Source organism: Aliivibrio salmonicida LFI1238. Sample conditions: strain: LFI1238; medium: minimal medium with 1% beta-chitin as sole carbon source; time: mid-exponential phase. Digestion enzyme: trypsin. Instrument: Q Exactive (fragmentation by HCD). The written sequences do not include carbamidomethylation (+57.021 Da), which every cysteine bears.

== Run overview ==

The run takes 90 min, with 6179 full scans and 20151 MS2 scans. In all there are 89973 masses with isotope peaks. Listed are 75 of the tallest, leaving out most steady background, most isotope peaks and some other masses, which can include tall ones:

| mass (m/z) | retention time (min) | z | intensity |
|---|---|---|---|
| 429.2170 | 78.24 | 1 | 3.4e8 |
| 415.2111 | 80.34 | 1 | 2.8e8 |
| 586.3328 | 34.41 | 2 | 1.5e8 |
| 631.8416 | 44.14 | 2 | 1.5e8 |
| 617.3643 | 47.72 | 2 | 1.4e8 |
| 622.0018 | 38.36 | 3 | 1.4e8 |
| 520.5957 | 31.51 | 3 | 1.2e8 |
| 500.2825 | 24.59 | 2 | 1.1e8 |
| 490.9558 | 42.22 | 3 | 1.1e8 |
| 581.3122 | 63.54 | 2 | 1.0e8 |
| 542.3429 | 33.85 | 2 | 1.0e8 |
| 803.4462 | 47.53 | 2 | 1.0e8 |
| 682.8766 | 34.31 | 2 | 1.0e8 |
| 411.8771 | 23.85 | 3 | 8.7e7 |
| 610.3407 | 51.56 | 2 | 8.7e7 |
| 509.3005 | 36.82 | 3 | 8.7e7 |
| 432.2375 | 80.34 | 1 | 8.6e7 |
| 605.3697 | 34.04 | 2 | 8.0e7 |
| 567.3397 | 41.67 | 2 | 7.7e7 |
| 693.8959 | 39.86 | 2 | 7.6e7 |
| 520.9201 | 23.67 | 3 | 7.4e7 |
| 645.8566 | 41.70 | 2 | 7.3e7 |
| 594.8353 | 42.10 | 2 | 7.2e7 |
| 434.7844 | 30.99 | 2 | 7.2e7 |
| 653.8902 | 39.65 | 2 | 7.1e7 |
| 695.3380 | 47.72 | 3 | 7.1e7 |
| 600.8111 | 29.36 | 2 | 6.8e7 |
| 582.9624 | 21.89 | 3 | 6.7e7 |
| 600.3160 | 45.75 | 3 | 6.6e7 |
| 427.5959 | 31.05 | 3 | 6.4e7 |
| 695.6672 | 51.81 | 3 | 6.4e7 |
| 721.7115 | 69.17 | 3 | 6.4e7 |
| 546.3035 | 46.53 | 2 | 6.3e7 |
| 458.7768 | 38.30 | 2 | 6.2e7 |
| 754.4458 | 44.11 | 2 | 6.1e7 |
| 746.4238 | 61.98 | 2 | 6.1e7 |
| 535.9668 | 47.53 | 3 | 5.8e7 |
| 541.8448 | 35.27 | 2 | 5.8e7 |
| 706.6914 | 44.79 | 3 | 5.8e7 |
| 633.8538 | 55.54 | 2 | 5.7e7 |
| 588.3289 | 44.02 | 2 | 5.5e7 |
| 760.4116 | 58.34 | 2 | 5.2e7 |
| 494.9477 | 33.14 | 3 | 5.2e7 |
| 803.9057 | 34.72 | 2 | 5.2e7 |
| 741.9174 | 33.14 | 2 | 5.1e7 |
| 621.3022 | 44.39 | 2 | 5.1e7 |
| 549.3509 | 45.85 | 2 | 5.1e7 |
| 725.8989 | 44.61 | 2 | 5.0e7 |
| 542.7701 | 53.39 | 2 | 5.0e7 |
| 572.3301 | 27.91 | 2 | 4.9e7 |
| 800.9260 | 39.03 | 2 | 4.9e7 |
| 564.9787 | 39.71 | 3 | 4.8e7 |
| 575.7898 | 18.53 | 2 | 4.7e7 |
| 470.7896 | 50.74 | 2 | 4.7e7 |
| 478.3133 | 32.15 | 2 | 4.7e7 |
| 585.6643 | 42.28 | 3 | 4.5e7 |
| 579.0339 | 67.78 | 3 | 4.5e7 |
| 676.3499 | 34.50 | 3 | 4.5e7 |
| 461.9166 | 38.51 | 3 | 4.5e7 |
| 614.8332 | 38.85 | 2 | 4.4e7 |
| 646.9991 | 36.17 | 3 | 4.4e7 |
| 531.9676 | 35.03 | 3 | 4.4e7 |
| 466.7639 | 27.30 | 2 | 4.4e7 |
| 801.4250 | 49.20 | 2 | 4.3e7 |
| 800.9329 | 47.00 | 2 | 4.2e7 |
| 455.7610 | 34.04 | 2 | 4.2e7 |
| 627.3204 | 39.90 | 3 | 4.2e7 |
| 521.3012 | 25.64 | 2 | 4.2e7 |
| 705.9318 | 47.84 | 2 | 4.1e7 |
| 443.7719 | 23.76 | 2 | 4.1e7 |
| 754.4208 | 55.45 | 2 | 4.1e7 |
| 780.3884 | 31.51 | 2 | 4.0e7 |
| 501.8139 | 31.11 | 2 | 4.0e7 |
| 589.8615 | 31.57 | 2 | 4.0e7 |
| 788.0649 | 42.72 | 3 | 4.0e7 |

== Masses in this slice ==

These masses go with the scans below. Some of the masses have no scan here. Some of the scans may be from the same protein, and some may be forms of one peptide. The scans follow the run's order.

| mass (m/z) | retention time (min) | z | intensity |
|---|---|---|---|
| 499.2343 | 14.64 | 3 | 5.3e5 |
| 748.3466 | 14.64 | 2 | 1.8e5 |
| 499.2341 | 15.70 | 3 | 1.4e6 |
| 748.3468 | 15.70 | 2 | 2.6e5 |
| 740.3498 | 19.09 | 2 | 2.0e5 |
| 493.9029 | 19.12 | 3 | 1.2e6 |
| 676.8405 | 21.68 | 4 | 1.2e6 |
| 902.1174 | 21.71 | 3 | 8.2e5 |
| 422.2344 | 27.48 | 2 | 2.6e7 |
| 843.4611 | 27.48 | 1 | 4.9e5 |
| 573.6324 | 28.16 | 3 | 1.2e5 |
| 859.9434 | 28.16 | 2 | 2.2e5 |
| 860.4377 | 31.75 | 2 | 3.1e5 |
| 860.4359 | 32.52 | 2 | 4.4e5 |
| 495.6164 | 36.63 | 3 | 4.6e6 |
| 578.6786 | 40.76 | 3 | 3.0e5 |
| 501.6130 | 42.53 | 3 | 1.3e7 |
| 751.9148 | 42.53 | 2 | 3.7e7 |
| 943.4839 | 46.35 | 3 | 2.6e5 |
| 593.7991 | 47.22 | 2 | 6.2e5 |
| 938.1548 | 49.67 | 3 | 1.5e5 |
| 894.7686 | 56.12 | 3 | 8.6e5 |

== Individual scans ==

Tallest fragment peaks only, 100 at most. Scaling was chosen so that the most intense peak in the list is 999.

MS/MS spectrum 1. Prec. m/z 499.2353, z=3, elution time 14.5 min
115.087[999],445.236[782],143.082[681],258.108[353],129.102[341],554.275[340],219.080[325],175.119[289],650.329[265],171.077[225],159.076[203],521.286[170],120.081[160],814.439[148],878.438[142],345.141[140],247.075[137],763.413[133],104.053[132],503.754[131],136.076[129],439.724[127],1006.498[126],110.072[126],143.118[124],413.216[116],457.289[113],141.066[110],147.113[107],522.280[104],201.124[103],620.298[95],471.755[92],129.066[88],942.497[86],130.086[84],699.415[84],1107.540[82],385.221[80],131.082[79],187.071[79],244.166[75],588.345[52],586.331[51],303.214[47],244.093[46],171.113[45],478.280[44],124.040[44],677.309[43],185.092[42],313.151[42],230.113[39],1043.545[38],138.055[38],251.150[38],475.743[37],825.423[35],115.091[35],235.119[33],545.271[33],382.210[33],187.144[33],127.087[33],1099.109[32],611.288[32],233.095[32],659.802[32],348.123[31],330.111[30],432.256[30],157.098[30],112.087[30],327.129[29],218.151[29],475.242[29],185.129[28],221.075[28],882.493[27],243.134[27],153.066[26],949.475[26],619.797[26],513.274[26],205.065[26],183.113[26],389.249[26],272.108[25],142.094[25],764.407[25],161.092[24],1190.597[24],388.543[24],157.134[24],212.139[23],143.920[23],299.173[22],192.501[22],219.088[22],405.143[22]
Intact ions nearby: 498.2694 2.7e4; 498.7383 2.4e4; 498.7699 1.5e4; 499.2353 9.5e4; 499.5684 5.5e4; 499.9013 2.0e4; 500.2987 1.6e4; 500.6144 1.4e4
Matches: {"AADMTGADIEAM[Oxidation]KR": "confident, 99%"}
Fragment annotation:
104.053,imm M
112.087,imm R-NH3
115.087,a2
129.066,internal GA
131.082,internal TG-CO
141.066,internal TG-H2O
143.082,b2
159.076,internal TG
175.119,y1
187.071,internal AD
219.080,internal AM[Oxidation]
230.113,a3
233.095,internal MT
243.134,internal IE
244.093,internal GAD
247.075,internal DM
258.108,b3
303.214,y2
330.111,internal DMT-H2O
345.141,internal TGAD
348.123,internal DMT
382.210,y6(2+)
405.143,internal DMTG
439.724,y7(2+)
457.289,y4-CH4SO
471.755,y9-CH4SO(2+)
475.242,y8(2+)
503.754,y9(2+)
521.286,y4
522.280,y10-CH4SO(2+)
545.271,y10-H2O(2+)
554.275,y10(2+)
586.331,y5-CH4SO
611.288,y11-NH3(2+)
619.797,y11(2+)
650.329,y5
677.309,y12(2+)
699.415,y6-CH4SO
763.413,y6
814.439,y7-CH4SO
878.438,y7
942.497,y9-CH4SO
949.475,y8
1006.498,y9
1043.545,y10-CH4SO
1107.540,y10

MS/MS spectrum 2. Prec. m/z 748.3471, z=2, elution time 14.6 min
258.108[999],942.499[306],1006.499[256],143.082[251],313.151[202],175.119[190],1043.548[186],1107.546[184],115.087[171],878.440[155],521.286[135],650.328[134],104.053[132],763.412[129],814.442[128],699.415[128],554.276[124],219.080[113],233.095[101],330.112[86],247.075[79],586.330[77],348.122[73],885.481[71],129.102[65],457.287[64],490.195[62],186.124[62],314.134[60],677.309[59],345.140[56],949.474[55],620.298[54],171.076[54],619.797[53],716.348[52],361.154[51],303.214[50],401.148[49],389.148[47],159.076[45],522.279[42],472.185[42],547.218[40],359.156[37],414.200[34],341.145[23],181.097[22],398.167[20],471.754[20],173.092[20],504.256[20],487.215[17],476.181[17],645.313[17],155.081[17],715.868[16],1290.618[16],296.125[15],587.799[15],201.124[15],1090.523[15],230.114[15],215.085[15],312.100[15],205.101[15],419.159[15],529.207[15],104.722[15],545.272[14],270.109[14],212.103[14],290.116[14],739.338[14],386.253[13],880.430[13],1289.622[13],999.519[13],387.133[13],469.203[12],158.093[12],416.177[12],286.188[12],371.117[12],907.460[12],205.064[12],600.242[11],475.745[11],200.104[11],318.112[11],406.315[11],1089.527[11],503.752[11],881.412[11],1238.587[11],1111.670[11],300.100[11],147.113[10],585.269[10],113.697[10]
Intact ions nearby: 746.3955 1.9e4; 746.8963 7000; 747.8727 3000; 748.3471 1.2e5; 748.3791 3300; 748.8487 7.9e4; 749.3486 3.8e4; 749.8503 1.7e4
The same neutral mass as scan 1, in a different charge state and at about the same time. Recurring here: that scan's y7, y8, y9, y9(2+), y10, y10(2+), y11(2+) and y12(2+).
Matches: {"AADMTGADIEAM[Oxidation]KR": "confident, 99%"}
Fragment annotation:
104.053,imm M
115.087,a2
143.082,b2
158.093,y1-NH3
159.076,internal TG
175.119,y1
205.101,internal MT-CO
215.085,internal MT-H2O
219.080,internal AM[Oxidation]
230.114,a3
233.095,internal MT
247.075,internal DM
258.108,b3
286.188,y2-NH3
290.116,internal MTG
303.214,y2
318.112,internal ADM
330.112,internal DMT-H2O
345.140,internal TGAD
348.122,internal DMT
361.154,a4
386.253,y3-CH4SO
389.148,b4
419.159,internal ADMT
457.287,y4-CH4SO
471.754,y9-CH4SO(2+)
472.185,b5-H2O
490.195,b5
503.752,y9(2+)
504.256,y4-NH3
521.286,y4
522.279,y10-CH4SO(2+)
529.207,b6-H2O
545.272,y10-H2O(2+)
547.218,b6
554.276,y10(2+)
586.330,y5-CH4SO
587.799,y11-CH4SO(2+)
600.242,b7-H2O
619.797,y11(2+)
620.298,y11(2+)+i
645.313,y12-CH4SO(2+)
650.328,y5
677.309,y12(2+)
699.415,y6-CH4SO
716.348,precursor-CH4SO(2+)
739.338,precursor-H2O(2+)
763.412,y6
814.442,y7-CH4SO
878.440,y7
885.481,y8-CH4SO
942.499,y9-CH4SO
949.474,y8
1006.499,y9
1043.548,y10-CH4SO
1089.527,y10-H2O
1090.523,y10-NH3
1107.546,y10
1238.587,y11
1289.622,y12-CH4SO
1290.618,y12-CH4SO+i

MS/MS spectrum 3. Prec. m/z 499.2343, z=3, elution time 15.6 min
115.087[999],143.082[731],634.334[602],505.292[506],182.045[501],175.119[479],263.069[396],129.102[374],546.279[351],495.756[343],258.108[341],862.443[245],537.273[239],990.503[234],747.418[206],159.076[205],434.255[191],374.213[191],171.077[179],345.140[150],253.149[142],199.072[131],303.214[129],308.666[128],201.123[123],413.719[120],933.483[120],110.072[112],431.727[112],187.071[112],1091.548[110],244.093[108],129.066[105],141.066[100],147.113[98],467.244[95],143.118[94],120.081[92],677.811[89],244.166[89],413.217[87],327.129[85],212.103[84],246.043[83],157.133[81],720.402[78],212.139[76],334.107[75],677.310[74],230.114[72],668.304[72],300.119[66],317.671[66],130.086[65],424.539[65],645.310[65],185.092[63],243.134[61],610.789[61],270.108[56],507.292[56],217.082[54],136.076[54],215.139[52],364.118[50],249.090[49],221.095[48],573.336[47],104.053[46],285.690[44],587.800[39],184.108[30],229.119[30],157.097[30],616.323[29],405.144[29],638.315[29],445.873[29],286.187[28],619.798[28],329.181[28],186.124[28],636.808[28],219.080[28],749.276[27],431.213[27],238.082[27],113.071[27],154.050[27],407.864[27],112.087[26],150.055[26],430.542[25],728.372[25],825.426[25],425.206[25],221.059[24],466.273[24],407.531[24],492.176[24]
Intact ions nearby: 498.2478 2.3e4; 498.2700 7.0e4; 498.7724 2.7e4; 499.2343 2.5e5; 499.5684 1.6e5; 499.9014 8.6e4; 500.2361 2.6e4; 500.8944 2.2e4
Same neutral mass as scan 2, at another charge. A modification may sit on another residue here, which would move the fragments between the two sites. The peaks in common include that scan's b2, b3, y1, y2, y11(2+) and y12(2+).
Matches: {"AADM[Oxidation]TGADIEAMKR": "confident, 99%"}
Fragment annotation:
104.053,imm M
112.087,imm R-NH3
115.087,a2
129.066,internal GA
141.066,internal TG-H2O
143.082,b2
159.076,internal TG
175.119,y1
187.071,internal AD
201.123,internal DI-CO
215.139,internal IE-CO
221.095,internal M[Oxidation]T-CO
229.119,internal DI
230.114,a3
243.134,internal IE
244.093,internal GAD
249.090,internal M[Oxidation]T
253.149,y4(2+)
258.108,b3
263.069,internal DM[Oxidation]
286.187,y2-NH3
303.214,y2
308.666,y5-H2O(2+)
317.671,y5(2+)
334.107,internal ADM[Oxidation]
345.140,internal TGAD
364.118,internal DM[Oxidation]T
374.213,y6(2+)
405.144,b4
431.727,y7(2+)
434.255,y3
467.244,y8(2+)
495.756,y9(2+)
505.292,y4
537.273,y10-H2O(2+)
546.279,y10(2+)
587.800,y11-CH4SO(2+)
610.789,y11-H2O(2+)
616.323,y5-H2O
619.798,y11(2+)
634.334,y5
645.310,y12-CH4SO(2+)
668.304,y12-H2O(2+)
677.310,y12(2+)
677.811,y12(2+)+i
747.418,y6
749.276,b8
862.443,y7
933.483,y8
990.503,y9
1091.548,y10

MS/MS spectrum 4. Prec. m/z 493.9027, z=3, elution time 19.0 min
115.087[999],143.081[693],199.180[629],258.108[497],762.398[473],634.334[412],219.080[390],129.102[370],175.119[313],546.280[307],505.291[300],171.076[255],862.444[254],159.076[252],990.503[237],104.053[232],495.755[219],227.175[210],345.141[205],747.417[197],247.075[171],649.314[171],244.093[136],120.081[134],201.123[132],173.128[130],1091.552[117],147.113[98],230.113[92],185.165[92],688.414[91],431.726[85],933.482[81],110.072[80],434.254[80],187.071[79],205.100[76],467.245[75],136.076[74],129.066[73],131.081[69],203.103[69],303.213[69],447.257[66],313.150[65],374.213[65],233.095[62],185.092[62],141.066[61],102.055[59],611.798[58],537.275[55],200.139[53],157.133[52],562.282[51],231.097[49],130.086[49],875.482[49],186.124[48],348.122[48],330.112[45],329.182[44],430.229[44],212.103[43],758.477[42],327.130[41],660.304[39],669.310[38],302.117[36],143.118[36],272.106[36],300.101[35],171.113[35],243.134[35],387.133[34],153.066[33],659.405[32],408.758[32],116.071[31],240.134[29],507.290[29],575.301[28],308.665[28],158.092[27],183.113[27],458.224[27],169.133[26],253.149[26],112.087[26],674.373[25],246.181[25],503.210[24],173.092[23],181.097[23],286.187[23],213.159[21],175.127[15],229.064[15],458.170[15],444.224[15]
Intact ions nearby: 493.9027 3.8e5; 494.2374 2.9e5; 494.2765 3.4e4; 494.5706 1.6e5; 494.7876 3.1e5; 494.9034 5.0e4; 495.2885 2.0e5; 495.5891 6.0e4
Against scan 2, the neutral mass is about 15.99 Da lighter. The peaks in common include that scan's b2, b3, y1 and y2. Shifted by that mass: that scan's y4 to 505.291, y5 to 634.334, y6 to 747.417, y7 to 862.444, y8 to 933.482.
Matches: {"AADMTGADIEAMKR": "confident, 99%"}
Fragment annotation:
102.055,imm E
104.053,imm M
112.087,imm R-NH3
115.087,a2
129.066,internal GA
131.081,internal TG-CO
141.066,internal TG-H2O
143.081,b2
158.092,y1-NH3
159.076,internal TG
175.119,y1
187.071,internal AD
205.100,internal MT-CO
219.080,internal DM-CO
230.113,a3
233.095,internal MT
243.134,internal IE
244.093,internal GAD
247.075,internal DM
253.149,y4(2+)
258.108,b3
286.187,y2-NH3
303.213,y2
308.665,y5-H2O(2+)
330.112,internal DMT-H2O
345.141,internal TGAD
348.122,internal DMT
374.213,y6(2+)
431.726,y7(2+)
434.254,y3
467.245,y8(2+)
495.755,y9(2+)
505.291,y4
537.275,y10-H2O(2+)
546.280,y10(2+)
611.798,y11(2+)
634.334,y5
660.304,y12-H2O(2+)
669.310,y12(2+)
747.417,y6
862.444,y7
933.482,y8
990.503,y9
1091.552,y10
Probably mixed in: IILSDSNVK, 2+, precursor 494.79. Ions: y1 147.113, b2 227.175, y2 246.181, y4 447.257, y5 562.282, y6 649.314, y7 762.398, y8 875.482

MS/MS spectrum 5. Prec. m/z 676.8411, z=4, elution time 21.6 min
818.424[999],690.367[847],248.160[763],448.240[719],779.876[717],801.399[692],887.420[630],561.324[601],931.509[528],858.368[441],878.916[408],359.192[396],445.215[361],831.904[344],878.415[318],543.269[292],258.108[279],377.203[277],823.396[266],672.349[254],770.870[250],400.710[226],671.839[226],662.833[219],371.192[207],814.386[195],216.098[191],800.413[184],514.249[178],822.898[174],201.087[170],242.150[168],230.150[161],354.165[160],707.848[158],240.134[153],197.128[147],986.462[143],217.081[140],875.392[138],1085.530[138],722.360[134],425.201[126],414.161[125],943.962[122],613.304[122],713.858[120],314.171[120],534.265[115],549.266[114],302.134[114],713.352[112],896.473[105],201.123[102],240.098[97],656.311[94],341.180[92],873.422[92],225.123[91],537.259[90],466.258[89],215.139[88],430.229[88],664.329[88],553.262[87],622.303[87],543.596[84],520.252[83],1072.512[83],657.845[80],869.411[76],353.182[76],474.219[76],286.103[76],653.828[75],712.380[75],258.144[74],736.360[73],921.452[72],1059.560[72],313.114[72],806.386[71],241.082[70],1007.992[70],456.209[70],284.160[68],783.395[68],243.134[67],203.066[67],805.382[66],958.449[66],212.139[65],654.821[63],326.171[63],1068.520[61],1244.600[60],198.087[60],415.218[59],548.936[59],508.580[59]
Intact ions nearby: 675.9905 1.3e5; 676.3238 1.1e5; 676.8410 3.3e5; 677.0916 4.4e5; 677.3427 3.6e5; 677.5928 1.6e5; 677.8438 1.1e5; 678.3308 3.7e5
Matches: {"SGSGRPNSDKVGTVTDSQIQEIAETK": "confident, 99%"}
Fragment annotation:
198.087,internal SQ-H2O
201.087,internal AE
201.123,internal TV
203.066,internal SD
215.139,internal EI-CO
216.098,internal SQ
217.081,internal TD
225.123,internal EI-H2O
230.150,y2-H2O
240.098,internal QE-H2O
240.134,internal VGT-H2O
242.150,internal QI
243.134,internal EI
248.160,y2
258.108,internal QE
258.144,internal VGT
302.134,internal AET
314.171,internal EIA
353.182,internal IQE-H2O
359.192,y3-H2O
371.192,internal IQE
377.203,y3
400.710,y7-H2O(2+)
414.161,internal PNSD
415.218,internal IAET
430.229,y4-H2O
445.215,b5
448.240,y4
466.258,y8(2+)
520.252,b16(3+)
534.265,b11-H2O(2+)
543.269,b11(2+)
549.266,b17(3+)
561.324,y5
613.304,b13-H2O(2+)
622.303,b13(2+)
656.311,b7
662.833,b14-H2O(2+)
671.839,b14(2+)
690.367,y6
713.352,b15-H2O(2+)
713.858,b15-H2O(2+)+i
722.360,b15(2+)
770.870,b16-H2O(2+)
779.876,b16(2+)
800.413,y7-H2O
801.399,y7-NH3
814.386,b17-H2O(2+)
818.424,y7
823.396,b17(2+)
858.368,b9
878.415,b18-H2O(2+)
878.916,b18-NH3(2+)
887.420,b18(2+)
931.509,y8
943.962,b19(2+)
986.462,b10
1007.992,b20(2+)
1059.560,y9
1072.512,b21(2+)
1085.530,b11
1244.600,y11-NH3

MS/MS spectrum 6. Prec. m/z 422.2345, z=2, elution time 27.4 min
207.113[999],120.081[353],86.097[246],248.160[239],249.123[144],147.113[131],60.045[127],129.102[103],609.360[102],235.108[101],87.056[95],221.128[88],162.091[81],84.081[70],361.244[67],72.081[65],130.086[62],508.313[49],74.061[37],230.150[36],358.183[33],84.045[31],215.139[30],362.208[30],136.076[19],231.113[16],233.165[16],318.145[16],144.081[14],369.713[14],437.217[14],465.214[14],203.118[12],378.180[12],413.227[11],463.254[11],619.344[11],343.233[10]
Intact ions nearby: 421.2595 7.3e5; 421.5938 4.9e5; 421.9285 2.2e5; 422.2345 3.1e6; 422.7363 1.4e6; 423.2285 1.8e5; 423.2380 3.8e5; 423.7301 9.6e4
Matches: {"SFTFITK": "confident, 99%"}
Fragment annotation:
60.045,a1
74.061,imm T
84.081,imm K-NH3
86.097,imm L/I
120.081,imm F
129.102,y1-H2O
130.086,y1-NH3
147.113,y1
207.113,a2
215.139,internal IT
221.128,internal FT-CO
230.150,y2-H2O
231.113,internal FT-H2O
235.108,b2
248.160,y2
249.123,internal FT
318.145,b3-H2O
343.233,y3-H2O
361.244,y3
362.208,internal TFI
369.713,y6-H2O(2+)
413.227,precursor-H2O(2+)
463.254,internal TFIT
465.214,b4-H2O
508.313,y4
609.360,y5

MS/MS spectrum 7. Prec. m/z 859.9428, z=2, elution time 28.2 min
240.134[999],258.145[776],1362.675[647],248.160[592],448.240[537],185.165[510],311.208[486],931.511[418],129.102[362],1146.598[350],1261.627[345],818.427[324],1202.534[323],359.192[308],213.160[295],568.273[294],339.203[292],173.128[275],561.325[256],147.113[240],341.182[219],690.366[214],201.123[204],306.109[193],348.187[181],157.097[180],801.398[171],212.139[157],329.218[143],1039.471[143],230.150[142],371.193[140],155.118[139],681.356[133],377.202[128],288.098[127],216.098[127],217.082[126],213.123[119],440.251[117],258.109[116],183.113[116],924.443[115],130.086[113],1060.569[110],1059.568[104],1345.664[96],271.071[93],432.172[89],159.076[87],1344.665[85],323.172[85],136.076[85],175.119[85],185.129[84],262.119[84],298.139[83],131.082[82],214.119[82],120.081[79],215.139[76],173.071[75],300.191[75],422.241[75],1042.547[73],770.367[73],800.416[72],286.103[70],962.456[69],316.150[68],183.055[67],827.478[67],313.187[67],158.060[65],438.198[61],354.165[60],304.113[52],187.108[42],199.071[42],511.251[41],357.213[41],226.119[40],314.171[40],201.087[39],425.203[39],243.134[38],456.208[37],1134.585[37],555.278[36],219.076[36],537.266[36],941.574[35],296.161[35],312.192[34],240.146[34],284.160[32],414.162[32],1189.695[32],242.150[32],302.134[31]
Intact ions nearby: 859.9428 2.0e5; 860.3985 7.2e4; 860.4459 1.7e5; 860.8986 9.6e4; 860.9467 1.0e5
Relative to scan 5, this peptide measures about 985.46 Da lighter. The peaks in common include that scan's y2, y3, y4, y5, y6, y7, y8 and y9.
Matches: {"VGTVTDSQIQEIAETK": "confident, 99%"}
Fragment annotation:
129.102,a2
130.086,y1-NH3
131.082,internal GT-CO
147.113,y1
157.097,b2
159.076,internal GT
173.128,internal TV-CO
183.113,internal TV-H2O
185.129,internal IA
199.071,internal TD-H2O
201.087,internal AE
201.123,internal TV
215.139,internal EI-CO
216.098,internal SQ
217.082,internal TD
230.150,a3
240.134,b3-H2O
242.150,internal QI
243.134,internal EI
248.160,y2
258.109,internal QE
258.145,b3
286.103,internal TDS-H2O
296.161,internal EIA-H2O
298.139,internal VTD-H2O
302.134,internal AET
304.113,internal TDS
314.171,internal EIA
316.150,internal VTD
329.218,a4
339.203,b4-H2O
357.213,b4
359.192,y3-H2O
371.193,internal IQE
377.202,y3
432.172,internal TDSQ
440.251,b5-H2O
448.240,y4
555.278,b6-H2O
561.325,y5
690.366,y6
770.367,b8-H2O
800.416,y7-H2O
801.398,y7-NH3
818.427,y7
931.511,y8
1042.547,y9-NH3
1059.568,y9
1060.569,y9+i
1146.598,y10
1261.627,y11
1344.665,y12-H2O
1345.664,y12-H2O+i
1362.675,y12

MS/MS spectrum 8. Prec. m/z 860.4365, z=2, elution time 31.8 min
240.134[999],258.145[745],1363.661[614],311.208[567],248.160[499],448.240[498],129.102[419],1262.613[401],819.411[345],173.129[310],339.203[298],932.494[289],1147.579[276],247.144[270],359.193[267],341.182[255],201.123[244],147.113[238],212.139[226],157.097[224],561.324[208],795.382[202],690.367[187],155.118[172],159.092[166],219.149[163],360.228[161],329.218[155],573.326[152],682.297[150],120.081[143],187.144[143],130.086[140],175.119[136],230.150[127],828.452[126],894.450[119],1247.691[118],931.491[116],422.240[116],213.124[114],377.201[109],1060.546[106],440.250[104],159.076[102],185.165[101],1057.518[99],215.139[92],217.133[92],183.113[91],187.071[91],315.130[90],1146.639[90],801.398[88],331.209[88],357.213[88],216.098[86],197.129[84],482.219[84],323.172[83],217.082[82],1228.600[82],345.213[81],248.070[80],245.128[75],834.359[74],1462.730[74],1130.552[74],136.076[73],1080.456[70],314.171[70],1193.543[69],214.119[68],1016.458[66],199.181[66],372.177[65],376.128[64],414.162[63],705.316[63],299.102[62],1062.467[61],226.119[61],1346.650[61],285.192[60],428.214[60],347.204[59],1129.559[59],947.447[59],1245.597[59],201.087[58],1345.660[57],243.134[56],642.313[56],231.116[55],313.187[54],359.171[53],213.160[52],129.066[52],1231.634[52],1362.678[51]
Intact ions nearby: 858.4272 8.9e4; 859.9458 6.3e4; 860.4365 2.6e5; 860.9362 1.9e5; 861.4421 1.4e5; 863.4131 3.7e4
Relative to scan 7, this peptide measures about 0.99 Da heavier. The peaks in common include that scan's b3, b4, y1, y2, y3, y4, y5 and y6. Shifted by that mass: that scan's y7 to 819.411, y8 to 932.494, y9 to 1060.546, y10 to 1147.579, y11 to 1262.613.
Matches: {"VGTVTDSQIQ[Deamidated]EIAETK": "confident, 99%"}
Fragment annotation:
129.102,a2
130.086,y1-NH3
147.113,y1
157.097,b2
159.076,internal GT
173.129,internal TV-CO
183.113,internal TV-H2O
201.087,internal AE
201.123,internal TV
215.139,internal IQ[Deamidated]-CO
216.098,internal SQ
217.082,internal TD
230.150,a3
240.134,b3-H2O
243.134,internal IQ[Deamidated]
248.160,y2
258.145,b3
314.171,internal EIA
329.218,a4
339.203,b4-H2O
357.213,b4
359.193,y3-H2O
372.177,internal IQ[Deamidated]E
377.201,y3
440.250,b5-H2O
448.240,y4
561.324,y5
642.313,b7-H2O
690.367,y6
801.398,y7-H2O
819.411,y7
932.494,y8
1060.546,y9
1130.552,y10-NH3
1147.579,y10
1262.613,y11
1345.660,y12-H2O
1363.661,y12
1462.730,y13

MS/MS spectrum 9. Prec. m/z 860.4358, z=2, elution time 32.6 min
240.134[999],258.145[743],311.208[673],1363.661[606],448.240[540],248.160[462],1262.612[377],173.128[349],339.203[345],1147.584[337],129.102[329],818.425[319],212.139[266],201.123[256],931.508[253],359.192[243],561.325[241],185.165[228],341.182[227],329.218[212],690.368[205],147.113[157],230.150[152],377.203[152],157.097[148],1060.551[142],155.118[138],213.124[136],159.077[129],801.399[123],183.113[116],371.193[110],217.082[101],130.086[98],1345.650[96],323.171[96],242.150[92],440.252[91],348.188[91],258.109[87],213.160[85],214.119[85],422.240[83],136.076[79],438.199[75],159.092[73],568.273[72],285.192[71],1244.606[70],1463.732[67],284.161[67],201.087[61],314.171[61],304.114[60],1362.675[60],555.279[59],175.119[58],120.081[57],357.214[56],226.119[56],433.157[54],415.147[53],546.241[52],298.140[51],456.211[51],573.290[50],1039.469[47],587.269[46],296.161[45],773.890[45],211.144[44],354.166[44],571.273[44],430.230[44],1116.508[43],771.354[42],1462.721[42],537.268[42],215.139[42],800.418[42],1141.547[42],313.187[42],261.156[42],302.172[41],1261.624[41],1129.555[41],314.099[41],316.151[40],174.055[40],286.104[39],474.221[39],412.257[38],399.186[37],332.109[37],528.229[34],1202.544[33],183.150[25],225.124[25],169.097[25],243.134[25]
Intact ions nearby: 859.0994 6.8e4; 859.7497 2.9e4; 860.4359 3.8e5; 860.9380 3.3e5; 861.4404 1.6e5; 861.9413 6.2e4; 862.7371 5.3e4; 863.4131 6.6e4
The same precursor as scan 8. A modification may sit on another residue here, which would move the fragments between the two sites. The peaks in common include that scan's y4, y5, y6, y9, y10, y11, y12 and y13.
Matches: {"VGTVTDSQ[Deamidated]IQEIAETK": "confident, 99%"}
Fragment annotation:
129.102,a2
130.086,y1-NH3
147.113,y1
157.097,b2
159.077,internal GT
173.128,internal TV-CO
183.113,internal TV-H2O
201.087,internal AE
201.123,internal TV
215.139,internal Q[Deamidated]I-CO
217.082,internal TD
230.150,a3
240.134,b3-H2O
242.150,internal IQ
243.134,internal Q[Deamidated]I
248.160,y2
258.109,internal QE
258.145,b3
284.161,internal TVT-H2O
286.104,internal TDS-H2O
296.161,internal EIA-H2O
298.140,internal VTD-H2O
302.172,internal TVT
304.114,internal TDS
314.099,internal DSQ[Deamidated]-H2O
314.171,internal EIA
316.151,internal VTD
329.218,a4
332.109,internal DSQ[Deamidated]
339.203,b4-H2O
357.214,b4
359.192,y3-H2O
371.193,internal Q[Deamidated]IQ
377.203,y3
430.230,y4-H2O
433.157,internal TDSQ[Deamidated]
440.252,b5-H2O
448.240,y4
555.279,b6-H2O
561.325,y5
573.290,b6
690.368,y6
771.354,b8-H2O
800.418,y7-H2O
801.399,y7-NH3
818.425,y7
931.508,y8
1060.551,y9
1141.547,b11-H2O
1147.584,y10
1244.606,y11-H2O
1262.612,y11
1345.650,y12-H2O
1363.661,y12
1462.721,y13
1463.732,y13+i

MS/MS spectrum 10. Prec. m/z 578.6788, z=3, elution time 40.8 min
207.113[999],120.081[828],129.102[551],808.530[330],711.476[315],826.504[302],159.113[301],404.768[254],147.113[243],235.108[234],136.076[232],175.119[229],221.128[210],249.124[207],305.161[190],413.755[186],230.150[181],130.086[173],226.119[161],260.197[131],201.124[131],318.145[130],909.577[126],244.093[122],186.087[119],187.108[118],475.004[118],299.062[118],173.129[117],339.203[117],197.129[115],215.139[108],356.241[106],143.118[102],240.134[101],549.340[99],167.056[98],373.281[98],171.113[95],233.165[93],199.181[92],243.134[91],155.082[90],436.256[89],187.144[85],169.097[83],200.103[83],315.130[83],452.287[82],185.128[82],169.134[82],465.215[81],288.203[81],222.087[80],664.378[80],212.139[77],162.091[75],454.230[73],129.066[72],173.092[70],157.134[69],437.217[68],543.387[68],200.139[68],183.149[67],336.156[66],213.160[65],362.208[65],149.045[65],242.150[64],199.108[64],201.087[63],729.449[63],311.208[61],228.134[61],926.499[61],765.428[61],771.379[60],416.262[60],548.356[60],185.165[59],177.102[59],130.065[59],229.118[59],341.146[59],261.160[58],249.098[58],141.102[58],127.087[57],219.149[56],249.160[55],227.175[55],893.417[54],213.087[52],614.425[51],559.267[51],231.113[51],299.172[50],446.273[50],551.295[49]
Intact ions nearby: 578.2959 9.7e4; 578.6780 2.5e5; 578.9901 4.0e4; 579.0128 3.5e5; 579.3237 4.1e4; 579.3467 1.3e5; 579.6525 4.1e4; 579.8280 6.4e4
Matches: {"SFTFITKTPPAAVLLK": "confident, 99%"}
Fragment annotation:
120.081,imm F
129.102,y1-H2O
130.086,y1-NH3
147.113,y1
187.144,y3(2+)
207.113,a2
235.108,b2
240.134,internal PAA
242.150,internal AAV
260.197,y2
318.145,b3-H2O
336.156,b3
339.203,internal PAAV
356.241,y7(2+)
362.208,internal TFI
373.281,y3
404.768,y8(2+)
436.256,internal PPAAV
452.287,internal PAAVL
465.215,b4-H2O
543.387,y5
549.340,internal PPAAVL
614.425,y6
711.476,y7
808.530,y8
909.577,y9
926.499,b8

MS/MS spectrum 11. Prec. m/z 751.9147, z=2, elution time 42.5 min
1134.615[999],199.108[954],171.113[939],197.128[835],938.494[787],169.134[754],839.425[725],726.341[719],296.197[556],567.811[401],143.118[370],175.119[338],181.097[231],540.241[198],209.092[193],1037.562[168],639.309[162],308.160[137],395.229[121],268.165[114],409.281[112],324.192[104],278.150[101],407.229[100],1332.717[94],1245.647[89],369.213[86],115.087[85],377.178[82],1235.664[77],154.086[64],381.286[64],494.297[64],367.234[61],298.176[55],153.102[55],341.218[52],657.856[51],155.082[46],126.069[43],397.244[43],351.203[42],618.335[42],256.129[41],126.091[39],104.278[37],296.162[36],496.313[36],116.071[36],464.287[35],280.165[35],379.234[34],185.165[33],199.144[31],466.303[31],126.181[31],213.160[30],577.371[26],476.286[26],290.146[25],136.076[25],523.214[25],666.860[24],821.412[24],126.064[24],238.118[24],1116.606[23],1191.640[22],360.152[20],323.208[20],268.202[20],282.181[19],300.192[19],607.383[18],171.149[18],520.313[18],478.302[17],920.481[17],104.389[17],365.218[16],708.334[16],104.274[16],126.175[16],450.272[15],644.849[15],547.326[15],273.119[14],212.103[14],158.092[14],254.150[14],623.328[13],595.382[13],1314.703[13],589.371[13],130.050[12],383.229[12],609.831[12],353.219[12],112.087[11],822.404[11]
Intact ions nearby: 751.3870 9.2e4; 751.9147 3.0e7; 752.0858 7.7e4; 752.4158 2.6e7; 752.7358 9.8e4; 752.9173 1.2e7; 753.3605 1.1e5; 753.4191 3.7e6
Matches: {"GLPTPVVISVYSDR": "confident, 99%"}
Fragment annotation:
112.087,imm R-NH3
136.076,imm Y
143.118,a2
153.102,b2-H2O
158.092,y1-NH3
169.134,internal PV-CO
171.113,b2
171.149,internal VV-CO
175.119,y1
181.097,internal PT-H2O
185.165,internal VI-CO
197.128,internal PV
199.108,internal PT
199.144,internal VV
213.160,internal VI
268.165,b3
273.119,y2-NH3
278.150,internal PTP-H2O
280.165,internal TPV-H2O
282.181,internal VIS-H2O
290.146,y2
296.162,internal PTP
296.197,internal PVV
298.176,internal TPV
300.192,internal VIS
341.218,a4
351.203,b4-H2O
360.152,y3-NH3
369.213,b4
377.178,y3
395.229,internal PTPV
397.244,internal TPVV
409.281,internal PVVI
494.297,internal PTPVV
496.313,internal PVVIS
523.214,y4-NH3
540.241,y4
547.326,b6-H2O
567.811,y10(2+)
595.382,internal PVVISV
607.383,internal PTPVVI
618.335,y11(2+)
639.309,y5
657.856,y12-H2O(2+)
666.860,y12(2+)
708.334,y6-H2O
726.341,y6
821.412,y7-H2O
822.404,y7-NH3
839.425,y7
920.481,y8-H2O
938.494,y8
1037.562,y9
1116.606,y10-H2O
1134.615,y10
1235.664,y11
1314.703,y12-H2O
1332.717,y12

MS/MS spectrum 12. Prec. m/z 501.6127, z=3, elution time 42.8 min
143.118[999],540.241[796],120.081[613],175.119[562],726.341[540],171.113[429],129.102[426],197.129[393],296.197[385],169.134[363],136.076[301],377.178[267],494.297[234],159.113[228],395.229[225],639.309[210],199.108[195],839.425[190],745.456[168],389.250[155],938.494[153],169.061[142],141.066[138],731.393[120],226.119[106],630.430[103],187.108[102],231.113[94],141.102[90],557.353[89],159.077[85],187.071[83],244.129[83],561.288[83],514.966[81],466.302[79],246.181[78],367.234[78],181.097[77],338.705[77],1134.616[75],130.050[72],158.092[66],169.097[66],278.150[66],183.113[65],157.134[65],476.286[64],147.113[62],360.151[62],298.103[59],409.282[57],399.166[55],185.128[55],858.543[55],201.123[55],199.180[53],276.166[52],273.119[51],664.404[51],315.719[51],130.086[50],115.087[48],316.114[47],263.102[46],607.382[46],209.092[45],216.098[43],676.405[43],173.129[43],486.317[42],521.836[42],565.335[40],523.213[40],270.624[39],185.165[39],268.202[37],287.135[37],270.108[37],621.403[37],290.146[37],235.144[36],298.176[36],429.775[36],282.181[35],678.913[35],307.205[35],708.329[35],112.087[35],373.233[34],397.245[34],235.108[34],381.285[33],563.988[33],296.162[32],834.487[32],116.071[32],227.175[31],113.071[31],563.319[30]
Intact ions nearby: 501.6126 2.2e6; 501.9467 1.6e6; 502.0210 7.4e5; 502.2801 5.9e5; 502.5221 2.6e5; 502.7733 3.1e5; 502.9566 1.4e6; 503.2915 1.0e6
Same neutral mass as scan 11, in a different charge state and at about the same time. Shared peaks include that scan's y2, y3, y4, y5, y6, y7, y8 and y10.
Matches: {"GLPTPVVISVYSDR": "confident, 99%"}
Fragment annotation:
112.087,imm R-NH3
136.076,imm Y
143.118,a2
158.092,y1-NH3
159.113,internal SV-CO
169.097,internal SV-H2O
169.134,internal PV-CO
171.113,b2
173.129,internal IS-CO
175.119,y1
181.097,internal PT-H2O
183.113,internal IS-H2O
187.108,internal SV
197.129,internal PV
199.108,internal PT
201.123,internal IS
270.624,y4(2+)
273.119,y2-NH3
278.150,internal PTP-H2O
290.146,y2
296.162,internal PTP
296.197,internal PVV
298.176,internal TPV
360.151,y3-NH3
377.178,y3
395.229,internal PTPV
397.245,internal TPVV
409.282,internal PVVI
494.297,internal PTPVV
523.213,y4-NH3
540.241,y4
565.335,b6
607.382,internal PTPVVI
639.309,y5
664.404,b7
708.329,y6-H2O
726.341,y6
839.425,y7
938.494,y8
1134.616,y10

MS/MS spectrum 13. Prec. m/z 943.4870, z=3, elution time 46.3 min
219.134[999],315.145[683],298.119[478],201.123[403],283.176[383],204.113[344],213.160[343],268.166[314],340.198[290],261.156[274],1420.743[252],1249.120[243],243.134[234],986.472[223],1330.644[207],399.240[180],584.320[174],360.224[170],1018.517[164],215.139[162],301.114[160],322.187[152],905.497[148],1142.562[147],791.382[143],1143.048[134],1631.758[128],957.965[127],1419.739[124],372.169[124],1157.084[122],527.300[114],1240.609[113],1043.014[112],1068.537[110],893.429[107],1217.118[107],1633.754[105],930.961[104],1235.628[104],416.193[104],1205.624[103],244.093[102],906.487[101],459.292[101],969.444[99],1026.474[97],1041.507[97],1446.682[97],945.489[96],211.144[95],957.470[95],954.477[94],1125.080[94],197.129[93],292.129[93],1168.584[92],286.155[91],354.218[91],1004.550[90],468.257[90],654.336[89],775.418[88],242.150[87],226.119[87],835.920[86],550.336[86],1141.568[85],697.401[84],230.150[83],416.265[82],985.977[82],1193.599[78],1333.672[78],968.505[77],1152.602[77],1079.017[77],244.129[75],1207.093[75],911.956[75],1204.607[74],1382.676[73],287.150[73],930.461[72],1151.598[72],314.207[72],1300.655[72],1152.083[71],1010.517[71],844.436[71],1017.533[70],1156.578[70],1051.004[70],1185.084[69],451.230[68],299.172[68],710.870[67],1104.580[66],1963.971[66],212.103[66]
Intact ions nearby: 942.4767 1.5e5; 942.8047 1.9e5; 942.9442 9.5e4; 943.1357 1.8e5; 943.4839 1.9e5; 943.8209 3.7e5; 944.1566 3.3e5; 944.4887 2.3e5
Matches: {"IVWQGPGKPLFM[Oxidation]TGPATHVYDGQLSI": "probable, 90%"}
Fragment annotation:
201.123,y2-H2O
212.103,internal GPG
213.160,b2
219.134,y2
226.119,internal GPA
283.176,internal PGK
299.172,internal GQL
301.114,internal DGQ
314.207,y3-H2O
340.198,internal GPGK
372.169,internal WQG
399.240,b3
527.300,b4
584.320,b5
1017.533,b19(2+)
1156.578,b21(2+)
1157.084,b21(2+)+i
1185.084,b22(2+)
1207.093,y23-NH3(2+)
1240.609,b23-NH3(2+)
1249.120,b23(2+)
1300.655,y12
Probably mixed in: ATIEEFGDQWTKPGNFVGNGAFVVNK, 3+, precursor 942.47. Ions: y2 261.156, y3 360.224, y4 459.292, y10 1004.550, y14 1419.739

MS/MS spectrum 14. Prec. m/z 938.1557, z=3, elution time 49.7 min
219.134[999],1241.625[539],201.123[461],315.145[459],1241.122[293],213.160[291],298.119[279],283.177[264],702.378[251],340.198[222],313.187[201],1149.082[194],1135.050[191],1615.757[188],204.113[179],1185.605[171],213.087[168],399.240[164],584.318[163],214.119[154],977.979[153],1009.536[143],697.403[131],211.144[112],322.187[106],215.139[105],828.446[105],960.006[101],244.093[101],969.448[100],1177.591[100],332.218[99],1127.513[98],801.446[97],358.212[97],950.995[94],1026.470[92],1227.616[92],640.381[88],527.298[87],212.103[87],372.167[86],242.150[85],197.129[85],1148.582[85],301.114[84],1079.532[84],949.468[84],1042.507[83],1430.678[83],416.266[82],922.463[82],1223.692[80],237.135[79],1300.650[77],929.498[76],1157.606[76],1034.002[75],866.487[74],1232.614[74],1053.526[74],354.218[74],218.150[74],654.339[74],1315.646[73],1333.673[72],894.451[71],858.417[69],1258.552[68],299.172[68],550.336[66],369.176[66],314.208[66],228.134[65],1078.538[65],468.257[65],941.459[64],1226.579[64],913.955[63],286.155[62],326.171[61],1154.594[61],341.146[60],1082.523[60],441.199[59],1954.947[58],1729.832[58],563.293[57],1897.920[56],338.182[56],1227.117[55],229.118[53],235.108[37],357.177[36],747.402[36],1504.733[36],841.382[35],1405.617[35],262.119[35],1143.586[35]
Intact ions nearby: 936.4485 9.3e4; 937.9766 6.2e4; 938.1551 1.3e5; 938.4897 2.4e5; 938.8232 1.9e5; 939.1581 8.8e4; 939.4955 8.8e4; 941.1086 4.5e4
Relative to scan 13, this peptide measures about 15.99 Da lighter. Shared peaks include that scan's b2, b3, b4, b5, y2 and y12. Shifted by that mass, divided by the ion's charge: scan 13's b19(2+) to 1009.536, b21(2+) to 1148.582, b23(2+) to 1241.122.
Matches: {"IVWQGPGKPLFMTGPATHVYDGQLSI": "probable, 90%"}
Fragment annotation:
201.123,y2-H2O
212.103,internal GPG
213.160,b2
219.134,y2
283.177,internal PGK
299.172,internal GQL
301.114,internal DGQ
314.208,y3-H2O
332.218,y3
338.182,internal THV
340.198,internal GPGK
358.212,internal PLF
372.167,internal WQG
399.240,b3
527.298,b4
584.318,b5
640.381,internal PGKPLF
866.487,b8
894.451,y8
950.995,b18-H2O(2+)
960.006,b18(2+)
1009.536,b19(2+)
1143.586,y22(2+)
1148.582,b21(2+)
1149.082,b21(2+)+i
1223.692,b11
1232.614,b23-NH3(2+)
1241.122,b23(2+)
1241.625,b23(2+)+i
1300.650,y12

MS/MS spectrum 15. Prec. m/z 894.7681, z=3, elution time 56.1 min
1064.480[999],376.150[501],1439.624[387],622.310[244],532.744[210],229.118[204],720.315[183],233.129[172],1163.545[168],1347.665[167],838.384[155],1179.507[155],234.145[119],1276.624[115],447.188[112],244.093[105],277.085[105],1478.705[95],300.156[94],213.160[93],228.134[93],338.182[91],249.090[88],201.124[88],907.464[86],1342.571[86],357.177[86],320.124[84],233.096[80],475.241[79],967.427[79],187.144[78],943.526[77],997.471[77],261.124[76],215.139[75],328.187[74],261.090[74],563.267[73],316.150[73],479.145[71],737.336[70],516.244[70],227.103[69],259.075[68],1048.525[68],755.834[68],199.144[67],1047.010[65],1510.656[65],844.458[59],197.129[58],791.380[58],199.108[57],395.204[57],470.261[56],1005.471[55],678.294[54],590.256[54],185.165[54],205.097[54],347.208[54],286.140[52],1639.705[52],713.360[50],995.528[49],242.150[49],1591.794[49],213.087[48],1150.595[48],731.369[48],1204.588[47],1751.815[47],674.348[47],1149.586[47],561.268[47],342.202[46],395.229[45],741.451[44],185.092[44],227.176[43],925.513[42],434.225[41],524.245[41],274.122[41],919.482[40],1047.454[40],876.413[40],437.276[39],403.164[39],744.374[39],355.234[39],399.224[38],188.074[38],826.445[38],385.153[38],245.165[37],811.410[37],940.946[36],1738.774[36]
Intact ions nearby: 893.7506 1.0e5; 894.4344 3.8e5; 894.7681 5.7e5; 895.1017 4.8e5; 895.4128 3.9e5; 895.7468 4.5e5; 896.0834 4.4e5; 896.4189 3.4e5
Matches: {"GIGFDQLLVVEAPYDPETDFHYR at M+1": "confident, 99%"}
Fragment annotation:
185.092,internal DP-CO
185.165,internal LV-CO
199.108,internal PE-CO
199.144,internal VV
201.124,internal VE-CO
205.097,internal GF
213.087,internal DP
213.160,internal LV
227.103,internal PE
227.176,internal LL
228.134,b3
229.118,internal VE
233.129,internal PY-CO
242.150,internal QL
244.093,internal DQ
261.124,internal PY
300.156,internal VEA
320.124,internal GFD
328.187,internal VVE
338.182,y2
355.234,internal QLL
357.177,internal DQL
376.150,internal PYD
399.224,internal VVEA
447.188,internal APYD
470.261,internal DQLL
475.241,y3
532.744,y8(2+)
590.256,y9(2+)
622.310,y4
713.360,b7-H2O
720.315,y11(2+)
731.369,b7
737.336,y5
755.834,y12(2+)
826.445,b8-H2O
838.384,y6
844.458,b8
925.513,b9-H2O
943.526,b9
967.427,y7
1047.454,y8-NH3
1064.480,y8
1163.545,b21-H2O(2+)
1179.507,y9
1342.571,y10
1439.624,y11
1510.656,y12
1639.705,y13
1738.774,y14

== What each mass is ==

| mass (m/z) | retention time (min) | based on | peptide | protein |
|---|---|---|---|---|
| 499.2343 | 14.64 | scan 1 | AADMTGADIEAM[Oxidation]KR | rplK |
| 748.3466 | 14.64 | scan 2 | AADMTGADIEAM[Oxidation]KR | rplK |
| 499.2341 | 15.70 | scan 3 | AADM[Oxidation]TGADIEAMKR | rplK |
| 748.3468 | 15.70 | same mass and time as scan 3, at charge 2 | AADM[Oxidation]TGADIEAMKR | rplK |
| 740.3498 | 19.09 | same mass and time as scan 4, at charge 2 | AADMTGADIEAMKR | rplK |
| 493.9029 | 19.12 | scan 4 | AADMTGADIEAMKR | rplK |
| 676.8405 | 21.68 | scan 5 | SGSGRPNSDKVGTVTDSQIQEIAETK | rplK |
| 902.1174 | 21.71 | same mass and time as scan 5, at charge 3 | SGSGRPNSDKVGTVTDSQIQEIAETK | rplK |
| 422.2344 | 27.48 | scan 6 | SFTFITK | rplK |
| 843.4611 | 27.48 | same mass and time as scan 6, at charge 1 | SFTFITK | rplK |
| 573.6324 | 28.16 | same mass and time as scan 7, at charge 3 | VGTVTDSQIQEIAETK | rplK |
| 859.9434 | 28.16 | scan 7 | VGTVTDSQIQEIAETK | rplK |
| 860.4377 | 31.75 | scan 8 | VGTVTDSQIQ[Deamidated]EIAETK | rplK |
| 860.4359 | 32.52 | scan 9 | VGTVTDSQ[Deamidated]IQEIAETK | rplK |
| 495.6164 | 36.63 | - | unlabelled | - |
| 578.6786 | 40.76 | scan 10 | SFTFITKTPPAAVLLK | rplK |
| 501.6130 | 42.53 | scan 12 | GLPTPVVISVYSDR | rplK |
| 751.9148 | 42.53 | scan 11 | GLPTPVVISVYSDR | rplK |
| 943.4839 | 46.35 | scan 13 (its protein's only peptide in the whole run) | IVWQGPGKPLFM[Oxidation]TGPATHVYDGQLSI | dapF (rests on one peptide) |
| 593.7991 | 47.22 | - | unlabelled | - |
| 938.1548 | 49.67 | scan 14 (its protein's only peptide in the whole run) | IVWQGPGKPLFMTGPATHVYDGQLSI | dapF (rests on one peptide) |
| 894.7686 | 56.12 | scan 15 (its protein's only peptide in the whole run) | GIGFDQLLVVEAPYDPETDFHYR at M+1 | dapF (rests on one peptide) |

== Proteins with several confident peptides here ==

- Scans 1, 2, 3, 4, 5, 6, 7, 8, 9, 10, 11 and 12: 6 peptides of Large ribosomal subunit protein uL11 (rplK, B6ENR7). These scans cover residues 52-81 and 88-127 of its 142 residues.
- Scans 13, 14 and 15: 2 peptides of Diaminopimelate epimerase (dapF, B6EP85). These scans cover residues 41-63 and 251-276 of its 276 residues.